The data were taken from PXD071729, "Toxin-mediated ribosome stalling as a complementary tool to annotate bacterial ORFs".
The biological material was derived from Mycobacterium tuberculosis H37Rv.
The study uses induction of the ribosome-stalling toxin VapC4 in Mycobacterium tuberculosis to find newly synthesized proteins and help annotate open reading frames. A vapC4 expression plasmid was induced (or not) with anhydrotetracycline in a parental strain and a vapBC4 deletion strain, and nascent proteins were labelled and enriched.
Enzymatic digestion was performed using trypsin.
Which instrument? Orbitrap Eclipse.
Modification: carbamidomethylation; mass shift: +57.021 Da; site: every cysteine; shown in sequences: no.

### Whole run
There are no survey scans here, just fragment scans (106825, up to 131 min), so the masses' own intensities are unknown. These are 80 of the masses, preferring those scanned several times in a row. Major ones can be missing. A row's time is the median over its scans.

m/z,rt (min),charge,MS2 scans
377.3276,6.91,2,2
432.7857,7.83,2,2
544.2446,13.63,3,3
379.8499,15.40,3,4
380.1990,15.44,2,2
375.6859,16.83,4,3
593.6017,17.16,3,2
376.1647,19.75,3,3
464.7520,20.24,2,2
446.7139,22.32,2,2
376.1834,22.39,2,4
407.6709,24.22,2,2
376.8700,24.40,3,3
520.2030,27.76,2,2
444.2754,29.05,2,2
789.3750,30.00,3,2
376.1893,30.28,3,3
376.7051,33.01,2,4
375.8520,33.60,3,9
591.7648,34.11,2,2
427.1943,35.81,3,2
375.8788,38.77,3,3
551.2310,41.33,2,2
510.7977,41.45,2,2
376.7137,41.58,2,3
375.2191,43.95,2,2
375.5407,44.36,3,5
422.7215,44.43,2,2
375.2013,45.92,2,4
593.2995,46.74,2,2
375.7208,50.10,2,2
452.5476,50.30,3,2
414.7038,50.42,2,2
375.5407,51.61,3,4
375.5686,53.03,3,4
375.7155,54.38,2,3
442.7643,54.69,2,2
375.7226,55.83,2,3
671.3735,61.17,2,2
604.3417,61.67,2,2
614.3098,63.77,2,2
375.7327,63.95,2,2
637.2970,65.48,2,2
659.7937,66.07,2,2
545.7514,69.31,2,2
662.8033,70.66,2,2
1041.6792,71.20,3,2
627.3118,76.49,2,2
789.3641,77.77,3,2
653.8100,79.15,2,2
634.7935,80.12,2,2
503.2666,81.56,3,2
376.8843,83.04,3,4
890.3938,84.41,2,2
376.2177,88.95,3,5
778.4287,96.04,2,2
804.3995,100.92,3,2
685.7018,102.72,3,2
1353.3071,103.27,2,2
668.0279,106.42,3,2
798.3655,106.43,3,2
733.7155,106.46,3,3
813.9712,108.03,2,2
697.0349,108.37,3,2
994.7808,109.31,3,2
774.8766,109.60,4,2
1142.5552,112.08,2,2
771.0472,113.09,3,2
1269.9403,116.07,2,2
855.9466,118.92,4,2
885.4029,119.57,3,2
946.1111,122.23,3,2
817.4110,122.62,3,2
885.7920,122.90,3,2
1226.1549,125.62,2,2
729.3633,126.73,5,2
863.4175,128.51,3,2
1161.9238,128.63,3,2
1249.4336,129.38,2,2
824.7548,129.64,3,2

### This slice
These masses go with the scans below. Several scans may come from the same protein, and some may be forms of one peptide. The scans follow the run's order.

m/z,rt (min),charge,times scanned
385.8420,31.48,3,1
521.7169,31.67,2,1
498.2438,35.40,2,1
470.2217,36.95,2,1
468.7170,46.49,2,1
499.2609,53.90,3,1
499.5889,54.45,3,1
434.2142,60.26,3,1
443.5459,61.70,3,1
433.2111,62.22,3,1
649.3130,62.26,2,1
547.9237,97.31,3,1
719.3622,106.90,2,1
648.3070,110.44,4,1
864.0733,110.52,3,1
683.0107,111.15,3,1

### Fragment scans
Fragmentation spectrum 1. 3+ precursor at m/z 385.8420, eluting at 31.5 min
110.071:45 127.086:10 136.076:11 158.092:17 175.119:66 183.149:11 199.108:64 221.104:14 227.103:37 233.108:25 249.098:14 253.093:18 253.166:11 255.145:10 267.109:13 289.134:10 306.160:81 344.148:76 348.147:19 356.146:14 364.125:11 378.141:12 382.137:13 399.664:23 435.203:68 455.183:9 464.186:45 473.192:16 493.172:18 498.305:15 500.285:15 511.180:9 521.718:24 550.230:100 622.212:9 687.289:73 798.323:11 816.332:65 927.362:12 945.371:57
Shortlist:
  LPEEHDEMR, near certain
From: Probable acyl-CoA dehydrogenase FadE25 (fadE25, P9WQG1)
Assigned peaks: {"110.071": "Imm-H", "158.092": "y_1-17", "175.119": "y_1", "183.149": "a_2", "199.108": "int(PE-28)", "227.103": "int(PE)", "249.098": "int(EH-18)", "253.093": "int(HD)", "267.109": "int(EH)", "289.134": "y_2-17", "306.160": "y_2", "344.148": "y_5^2", "348.147": "y_8^3", "356.146": "int(PEE)", "364.125": "int(EHD-18)", "382.137": "int(EHD)", "399.664": "y_6-18^2", "435.203": "y_3", "464.186": "y_7-18^2", "473.192": "y_7^2", "511.180": "int(EEHD)", "521.718": "y_8^2", "550.230": "y_4", "687.289": "y_5", "798.323": "y_6-18", "816.332": "y_6", "927.362": "y_7-18", "945.371": "y_7"}

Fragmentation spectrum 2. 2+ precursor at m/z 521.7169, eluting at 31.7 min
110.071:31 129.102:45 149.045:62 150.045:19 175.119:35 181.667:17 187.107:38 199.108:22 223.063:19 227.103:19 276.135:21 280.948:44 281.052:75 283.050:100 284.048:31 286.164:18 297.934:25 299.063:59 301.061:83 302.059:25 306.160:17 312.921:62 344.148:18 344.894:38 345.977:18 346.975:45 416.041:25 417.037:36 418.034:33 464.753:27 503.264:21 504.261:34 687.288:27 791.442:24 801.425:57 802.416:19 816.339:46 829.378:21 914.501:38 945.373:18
Against scan 1, the neutral mass is about 113.08 Da lighter. The peaks in common include scan 1's y_1, y_2, y_5, y_5^2, y_6 and y_7.
Shortlist:
  PEEHDEMR, near certain
From: Probable acyl-CoA dehydrogenase FadE25 (fadE25, P9WQG1)
Assigned peaks: {"110.071": "Imm-H", "175.119": "y_1", "199.108": "a_2", "227.103": "b_2", "306.160": "y_2", "344.148": "y_5^2", "687.288": "y_5", "816.339": "y_6", "945.373": "y_7"}

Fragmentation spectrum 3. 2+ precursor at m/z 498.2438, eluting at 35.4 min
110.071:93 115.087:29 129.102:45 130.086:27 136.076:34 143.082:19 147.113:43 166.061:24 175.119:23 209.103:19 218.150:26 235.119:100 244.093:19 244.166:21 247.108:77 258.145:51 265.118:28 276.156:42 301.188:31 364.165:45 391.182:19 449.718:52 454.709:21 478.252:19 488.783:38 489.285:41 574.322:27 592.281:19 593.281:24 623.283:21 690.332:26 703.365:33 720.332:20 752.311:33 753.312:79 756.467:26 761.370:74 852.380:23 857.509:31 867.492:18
Shortlist:
  PHAAEVDEK, near certain
From: Probable acyl-CoA dehydrogenase FadE25 (fadE25, P9WQG1)
Assigned peaks: {"110.071": "Imm-H", "129.102": "y_1-18", "130.086": "y_1-17", "147.113": "y_1", "235.119": "b_2", "258.145": "y_2-18", "276.156": "y_2", "391.182": "y_3", "449.718": "y_8^2", "690.332": "y_6", "720.332": "b_7", "761.370": "y_7"}

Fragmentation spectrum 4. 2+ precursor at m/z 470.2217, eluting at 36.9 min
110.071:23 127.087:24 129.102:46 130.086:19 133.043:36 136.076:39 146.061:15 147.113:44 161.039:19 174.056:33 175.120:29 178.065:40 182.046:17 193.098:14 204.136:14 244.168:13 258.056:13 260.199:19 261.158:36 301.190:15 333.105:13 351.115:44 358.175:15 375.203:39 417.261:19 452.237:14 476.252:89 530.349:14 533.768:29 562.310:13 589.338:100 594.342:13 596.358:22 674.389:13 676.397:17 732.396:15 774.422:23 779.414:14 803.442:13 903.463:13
Shortlist:
  CW(kyn)ITNGGK, very likely
From: Probable acyl-CoA dehydrogenase FadE25 (fadE25, P9WQG1)
Assigned peaks: {"129.102": "y_1-18", "130.086": "y_1-17", "133.043": "a_1", "147.113": "y_1", "204.136": "y_2", "261.158": "y_3", "333.105": "b_2-18", "351.115": "b_2", "358.175": "y_4-17", "375.203": "y_4", "476.252": "y_5", "589.338": "y_6", "779.414": "y_7"}

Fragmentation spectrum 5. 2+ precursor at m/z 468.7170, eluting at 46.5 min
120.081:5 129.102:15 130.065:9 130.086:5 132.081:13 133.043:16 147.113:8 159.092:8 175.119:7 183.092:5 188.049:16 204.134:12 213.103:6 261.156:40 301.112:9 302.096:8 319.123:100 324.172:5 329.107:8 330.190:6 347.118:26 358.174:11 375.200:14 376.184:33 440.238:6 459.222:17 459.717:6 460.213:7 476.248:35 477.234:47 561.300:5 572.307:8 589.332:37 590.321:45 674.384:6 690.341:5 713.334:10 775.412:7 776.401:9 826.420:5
Against scan 4, this peptide measures about 3.01 Da lighter. The peaks in common include that scan's y_1, y_2 and y_3. Moved by the same mass: scan 4's y_7 to 776.401.
Shortlist:
  CWITN(deam)GGK, very likely
From: Probable acyl-CoA dehydrogenase FadE25 (fadE25, P9WQG1)
Assigned peaks: {"129.102": "y_1-18", "130.086": "y_1-17", "133.043": "a_1", "147.113": "y_1", "159.092": "Imm-W", "204.134": "y_2", "261.156": "y_3", "319.123": "a_2", "329.107": "b_2-18", "347.118": "b_2", "358.174": "y_4-18", "376.184": "y_4", "459.222": "y_5-18", "459.717": "precursor-18^2", "477.234": "y_5", "572.307": "y_6-18", "590.321": "y_6", "776.401": "y_7"}

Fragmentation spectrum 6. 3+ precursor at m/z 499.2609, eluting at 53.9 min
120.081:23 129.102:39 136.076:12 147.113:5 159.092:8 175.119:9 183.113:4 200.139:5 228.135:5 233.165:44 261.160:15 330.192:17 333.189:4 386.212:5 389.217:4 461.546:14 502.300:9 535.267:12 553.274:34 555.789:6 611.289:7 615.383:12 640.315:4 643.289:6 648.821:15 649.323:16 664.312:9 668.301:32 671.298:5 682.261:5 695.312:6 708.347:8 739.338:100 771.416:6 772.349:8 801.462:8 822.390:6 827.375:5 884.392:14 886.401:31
Shortlist:
  AKADGDHWILNGAK, near certain
From: Probable acyl-CoA dehydrogenase FadE25 (fadE25, P9WQG1)
Assigned peaks: {"129.102": "y_1-18", "147.113": "y_1", "159.092": "Imm-W", "183.113": "b_2-17", "200.139": "b_2", "389.217": "y_4", "502.300": "y_5", "555.789": "y_10^2", "615.383": "y_6", "648.821": "y_12^2", "649.323": "y_12^2 isotope", "695.312": "b_7", "801.462": "y_7"}
Probable co-eluting peptide: LFADGYTGR (2+), giving y_1 175.119, b_2 261.160, y_3 333.189, y_5 553.274, y_6 668.301, y_7 739.338, y_8 886.401

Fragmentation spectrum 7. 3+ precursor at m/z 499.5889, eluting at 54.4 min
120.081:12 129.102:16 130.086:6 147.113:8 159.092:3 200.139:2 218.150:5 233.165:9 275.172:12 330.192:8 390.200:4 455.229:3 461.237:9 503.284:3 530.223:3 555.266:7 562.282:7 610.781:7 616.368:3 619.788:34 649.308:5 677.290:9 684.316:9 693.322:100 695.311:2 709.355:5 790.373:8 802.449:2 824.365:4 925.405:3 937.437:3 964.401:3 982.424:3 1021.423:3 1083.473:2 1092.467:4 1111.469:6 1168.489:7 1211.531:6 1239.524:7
Compared with scan 6, this peptide measures about 0.98 Da heavier. The peaks in common include that scan's b_2, b_7 and y_1. Moved by the same mass, divided by the ion's charge: that scan's y_4 to 390.200, y_5 to 503.284, y_6 to 616.368, y_7 to 802.449, y_12^2 to 649.308.
Shortlist:
  AKADGDHWILN(deam)GAK, near certain
From: Probable acyl-CoA dehydrogenase FadE25 (fadE25, P9WQG1)
Assigned peaks: {"129.102": "y_1-18", "130.086": "y_1-17", "147.113": "y_1", "159.092": "Imm-W", "200.139": "b_2", "218.150": "y_2", "275.172": "y_3", "390.200": "y_4", "503.284": "y_5", "616.368": "y_6", "649.308": "y_12^2", "695.311": "b_7", "802.449": "y_7"}

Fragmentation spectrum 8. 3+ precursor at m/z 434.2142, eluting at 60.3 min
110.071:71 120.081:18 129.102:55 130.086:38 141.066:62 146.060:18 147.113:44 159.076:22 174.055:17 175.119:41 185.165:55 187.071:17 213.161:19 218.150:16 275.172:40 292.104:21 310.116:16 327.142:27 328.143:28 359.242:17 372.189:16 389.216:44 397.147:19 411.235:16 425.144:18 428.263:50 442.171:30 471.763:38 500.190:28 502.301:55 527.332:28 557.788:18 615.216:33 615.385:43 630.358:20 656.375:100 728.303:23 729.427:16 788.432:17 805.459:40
Against scan 6, this peptide measures about 195.14 Da lighter. The peaks in common include that scan's y_1, y_4, y_5 and y_6.
Shortlist:
  ADGDHW(kyn)ILNGAK, very likely
From: Probable acyl-CoA dehydrogenase FadE25 (fadE25, P9WQG1)
Assigned peaks: {"110.071": "Imm-H", "129.102": "y_1-18", "130.086": "y_1-17", "147.113": "y_1", "159.076": "a_2", "187.071": "b_2", "218.150": "y_2", "275.172": "y_3", "310.116": "int(GDH)", "328.143": "int(HW(kyn))", "372.189": "y_4-17", "389.216": "y_4", "425.144": "int(DGDH)", "471.763": "y_8^2", "500.190": "int(GDHW(kyn))", "502.301": "y_5", "557.788": "y_10^2", "615.385": "y_6", "788.432": "y_7-17", "805.459": "y_7"}

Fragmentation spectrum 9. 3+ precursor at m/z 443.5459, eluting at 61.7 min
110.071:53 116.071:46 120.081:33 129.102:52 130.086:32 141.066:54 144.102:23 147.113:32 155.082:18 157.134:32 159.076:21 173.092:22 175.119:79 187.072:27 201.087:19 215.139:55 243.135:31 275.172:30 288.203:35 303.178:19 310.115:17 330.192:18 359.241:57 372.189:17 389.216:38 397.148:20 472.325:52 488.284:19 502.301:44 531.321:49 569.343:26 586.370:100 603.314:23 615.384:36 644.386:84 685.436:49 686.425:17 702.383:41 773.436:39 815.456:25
Relative to scan 8, this peptide measures about 28.00 Da heavier. The peaks in common include that scan's b_2, y_1, y_3, y_4, y_5 and y_6.
Shortlist:
  ADGDHW(diox)ILNGAK, very likely
From: Probable acyl-CoA dehydrogenase FadE25 (fadE25, P9WQG1)
Assigned peaks: {"110.071": "Imm-H", "129.102": "y_1-18", "130.086": "y_1-17", "147.113": "y_1", "159.076": "a_2", "187.072": "b_2", "275.172": "y_3", "310.115": "int(GDH)", "372.189": "y_4-17", "389.216": "y_4", "502.301": "y_5", "615.384": "y_6"}

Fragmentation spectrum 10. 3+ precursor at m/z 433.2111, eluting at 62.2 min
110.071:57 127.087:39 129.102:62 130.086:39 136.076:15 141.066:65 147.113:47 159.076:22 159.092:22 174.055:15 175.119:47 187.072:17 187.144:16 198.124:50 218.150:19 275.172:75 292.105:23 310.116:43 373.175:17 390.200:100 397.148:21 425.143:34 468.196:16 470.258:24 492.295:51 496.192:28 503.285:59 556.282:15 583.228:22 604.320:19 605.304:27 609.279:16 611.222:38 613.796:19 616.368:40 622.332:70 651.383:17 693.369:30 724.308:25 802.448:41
Relative to scan 7, the neutral mass is about 199.13 Da lighter. Shared peaks include scan 7's y_1, y_2, y_3, y_4, y_5, y_6 and y_7.
Shortlist:
  ADGDHWILN(deam)GAK, near certain
From: Probable acyl-CoA dehydrogenase FadE25 (fadE25, P9WQG1)
Assigned peaks: {"110.071": "Imm-H", "129.102": "y_1-18", "130.086": "y_1-17", "147.113": "y_1", "159.076": "a_2", "159.092": "Imm-W", "187.072": "b_2", "218.150": "y_2", "275.172": "y_3", "310.116": "int(GDH)", "373.175": "y_4-17", "390.200": "y_4", "425.143": "int(DGDH)", "470.258": "y_8^2", "496.192": "int(GDHW)", "503.285": "y_5", "556.282": "y_10^2", "613.796": "y_11^2", "616.368": "y_6", "802.448": "y_7"}

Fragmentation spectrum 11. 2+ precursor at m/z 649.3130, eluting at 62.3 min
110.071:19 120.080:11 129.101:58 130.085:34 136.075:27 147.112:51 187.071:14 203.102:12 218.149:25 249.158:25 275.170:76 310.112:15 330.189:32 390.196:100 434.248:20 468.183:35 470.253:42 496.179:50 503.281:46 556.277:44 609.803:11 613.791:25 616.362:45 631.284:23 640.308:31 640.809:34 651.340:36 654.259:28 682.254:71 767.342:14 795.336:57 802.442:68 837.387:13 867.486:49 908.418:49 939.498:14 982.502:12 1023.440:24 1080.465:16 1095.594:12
The same neutral mass as scan 10, in a different charge state and at about the same time. The peaks in common include scan 10's y_3, y_4, y_5, y_6, y_7, y_8^2, y_10^2 and y_11^2.
Shortlist:
  ADGDHWILN(deam)GAK, near certain
From: Probable acyl-CoA dehydrogenase FadE25 (fadE25, P9WQG1)
Assigned peaks: {"110.071": "Imm-H", "129.101": "y_1-18", "130.085": "y_1-17", "147.112": "y_1", "187.071": "b_2", "218.149": "y_2", "275.170": "y_3", "310.112": "int(GDH)", "390.196": "y_4", "468.183": "a_5", "470.253": "y_8^2", "496.179": "b_5", "503.281": "y_5", "556.277": "y_10^2", "613.791": "y_11^2", "616.362": "y_6", "640.308": "precursor-18^2", "640.809": "precursor-18^2 isotope", "654.259": "a_6", "682.254": "b_6", "767.342": "a_7", "795.336": "b_7", "802.442": "y_7", "908.418": "b_8", "939.498": "y_8", "1023.440": "b_9", "1080.465": "b_10"}

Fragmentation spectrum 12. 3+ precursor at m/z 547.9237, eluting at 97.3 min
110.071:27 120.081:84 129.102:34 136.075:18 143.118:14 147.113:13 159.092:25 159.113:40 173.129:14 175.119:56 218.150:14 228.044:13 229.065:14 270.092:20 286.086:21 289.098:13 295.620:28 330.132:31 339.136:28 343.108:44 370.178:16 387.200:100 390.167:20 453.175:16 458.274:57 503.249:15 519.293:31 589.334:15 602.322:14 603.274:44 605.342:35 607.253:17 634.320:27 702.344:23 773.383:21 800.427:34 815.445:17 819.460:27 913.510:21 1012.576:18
Shortlist:
  STWYTVMAVTDPDR, very likely
From: Probable acyl-CoA dehydrogenase FadE25 (fadE25, P9WQG1)
Assigned peaks: {"136.075": "Imm-Y", "159.092": "Imm-W", "175.119": "y_1", "370.178": "y_3-17", "387.200": "y_3", "603.274": "y_5", "702.344": "y_6", "773.383": "y_7"}

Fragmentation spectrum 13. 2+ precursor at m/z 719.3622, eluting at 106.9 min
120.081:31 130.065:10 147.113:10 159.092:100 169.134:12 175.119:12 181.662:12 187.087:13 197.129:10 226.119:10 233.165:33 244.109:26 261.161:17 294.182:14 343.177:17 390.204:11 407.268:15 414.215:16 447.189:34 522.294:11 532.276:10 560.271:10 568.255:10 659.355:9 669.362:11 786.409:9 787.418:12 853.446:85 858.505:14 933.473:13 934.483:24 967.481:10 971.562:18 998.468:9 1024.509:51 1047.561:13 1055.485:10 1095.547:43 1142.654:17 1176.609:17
Shortlist:
  VGWAGNPSFDLFK, near certain
From: Probable acyl-CoA dehydrogenase FadE25 (fadE25, P9WQG1)
Assigned peaks: {"120.081": "Imm-F", "147.113": "y_1", "159.092": "Imm-W", "233.165": "int(LF-28)", "244.109": "int(GW)", "261.161": "int(LF)", "294.182": "y_2", "343.177": "b_3", "407.268": "y_3", "414.215": "b_4", "447.189": "int(PSFD)", "522.294": "y_4", "560.271": "int(PSFDL)", "568.255": "b_6-17", "669.362": "y_5", "853.446": "y_7", "967.481": "y_8", "1024.509": "y_9", "1095.547": "y_10"}

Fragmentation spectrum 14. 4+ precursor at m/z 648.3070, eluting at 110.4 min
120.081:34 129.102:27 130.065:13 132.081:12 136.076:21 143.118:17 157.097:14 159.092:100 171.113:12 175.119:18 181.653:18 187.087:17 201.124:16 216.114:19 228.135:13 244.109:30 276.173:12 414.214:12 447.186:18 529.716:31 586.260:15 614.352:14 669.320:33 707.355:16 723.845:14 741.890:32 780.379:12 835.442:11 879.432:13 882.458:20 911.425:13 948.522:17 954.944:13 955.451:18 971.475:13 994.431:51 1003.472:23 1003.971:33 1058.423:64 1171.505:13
Shortlist:
  VGWAGNPSFDLFKLPEEHDEM(ox)R, very likely
From: Probable acyl-CoA dehydrogenase FadE25 (fadE25, P9WQG1)
Assigned peaks: {"120.081": "Imm-F", "129.102": "a_2", "157.097": "b_2", "159.092": "Imm-W", "175.119": "y_1", "216.114": "int(GW-28)", "244.109": "int(GW)", "276.173": "int(FK)", "414.214": "b_4", "447.186": "int(PSFD)", "529.716": "y_8^2", "586.260": "y_9^2", "669.320": "y_16^3", "723.845": "y_11^2", "780.379": "y_12^2", "879.432": "y_14-64^2", "911.425": "y_14^2", "954.944": "y_15^2", "955.451": "y_15^2 isotope", "971.475": "y_16-64^2", "994.431": "y_8-64", "1003.472": "y_16^2", "1003.971": "y_16^2 isotope", "1058.423": "y_8", "1171.505": "y_9"}

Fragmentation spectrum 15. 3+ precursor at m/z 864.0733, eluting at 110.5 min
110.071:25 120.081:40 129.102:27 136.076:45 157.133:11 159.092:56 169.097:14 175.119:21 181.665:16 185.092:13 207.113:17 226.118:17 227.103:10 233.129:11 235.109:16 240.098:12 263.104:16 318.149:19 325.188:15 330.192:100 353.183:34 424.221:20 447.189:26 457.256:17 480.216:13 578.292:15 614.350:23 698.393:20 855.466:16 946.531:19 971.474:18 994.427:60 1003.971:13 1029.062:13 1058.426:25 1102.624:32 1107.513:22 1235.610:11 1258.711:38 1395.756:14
Shortlist:
  VGWAGNPSFDLFKLPEEHDEM(ox)R, toss-up
From: Probable acyl-CoA dehydrogenase FadE25 (fadE25, P9WQG1), if the peptide is right
Assigned peaks: {"110.071": "Imm-H", "120.081": "Imm-F", "129.102": "a_2", "159.092": "Imm-W", "175.119": "y_1", "447.189": "int(PSFD)", "994.427": "y_8-64", "1058.426": "y_8", "1107.513": "y_9-64", "1235.610": "y_10-64"}

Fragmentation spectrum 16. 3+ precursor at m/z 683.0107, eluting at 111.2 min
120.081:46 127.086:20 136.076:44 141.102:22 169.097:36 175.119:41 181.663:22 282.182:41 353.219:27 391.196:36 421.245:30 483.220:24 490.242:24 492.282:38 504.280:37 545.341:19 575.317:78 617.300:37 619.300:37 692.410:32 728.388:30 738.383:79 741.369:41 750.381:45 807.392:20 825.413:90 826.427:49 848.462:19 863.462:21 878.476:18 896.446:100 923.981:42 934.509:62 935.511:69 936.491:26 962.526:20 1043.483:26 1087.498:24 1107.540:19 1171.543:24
Shortlist:
  (pyro)-QVLPALAAEGAM(ox)ASYALSER, near certain
From: Probable acyl-CoA dehydrogenase FadE25 (fadE25, P9WQG1)
Assigned peaks: {"136.076": "Imm-Y", "141.102": "int(PA-28)", "169.097": "int(PA)", "175.119": "y_1", "282.182": "int(LPA)", "353.219": "int(PALA)", "391.196": "y_3", "421.245": "b_4", "492.282": "b_5", "504.280": "y_4", "575.317": "y_5", "738.383": "y_6", "807.392": "y_7-18", "825.413": "y_7", "896.446": "y_8", "1043.483": "y_9", "1107.540": "y_11-64", "1171.543": "y_11"}
Probable co-eluting peptide: GRFEPPGIGTVGNAFVSALR (3+), giving b_4 490.242, y_5 545.341, y_6 692.410, b_7 741.369, y_9 934.509

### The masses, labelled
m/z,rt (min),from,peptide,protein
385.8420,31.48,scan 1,LPEEHDEMR,fadE25
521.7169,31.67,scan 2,PEEHDEMR,fadE25
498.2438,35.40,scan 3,PHAAEVDEK,fadE25
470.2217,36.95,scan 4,CW(kyn)ITNGGK,fadE25
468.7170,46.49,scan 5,CWITN(deam)GGK,fadE25
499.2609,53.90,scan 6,AKADGDHWILNGAK,fadE25
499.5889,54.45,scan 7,AKADGDHWILN(deam)GAK,fadE25
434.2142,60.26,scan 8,ADGDHW(kyn)ILNGAK,fadE25
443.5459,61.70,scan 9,ADGDHW(diox)ILNGAK,fadE25
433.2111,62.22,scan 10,ADGDHWILN(deam)GAK,fadE25
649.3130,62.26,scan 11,ADGDHWILN(deam)GAK,fadE25
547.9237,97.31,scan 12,STWYTVMAVTDPDR,fadE25
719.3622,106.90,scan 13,VGWAGNPSFDLFK,fadE25
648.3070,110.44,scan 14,VGWAGNPSFDLFKLPEEHDEM(ox)R,fadE25
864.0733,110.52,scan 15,VGWAGNPSFDLFKLPEEHDEM(ox)R (uncertain),"fadE25, if the peptide is right"
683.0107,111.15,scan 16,(pyro)-QVLPALAAEGAM(ox)ASYALSER,fadE25

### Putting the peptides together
- Scans 1, 2, 3, 4, 5, 6, 7, 8, 9, 10, 11, 12, 13, 14 and 16: 10 peptides of Probable acyl-CoA dehydrogenase FadE25 (fadE25, P9WQG1). These scans cover residues 2-23, 36-44, 118-137 and 150-185 of its 389 residues. Scan 15 may belong here too.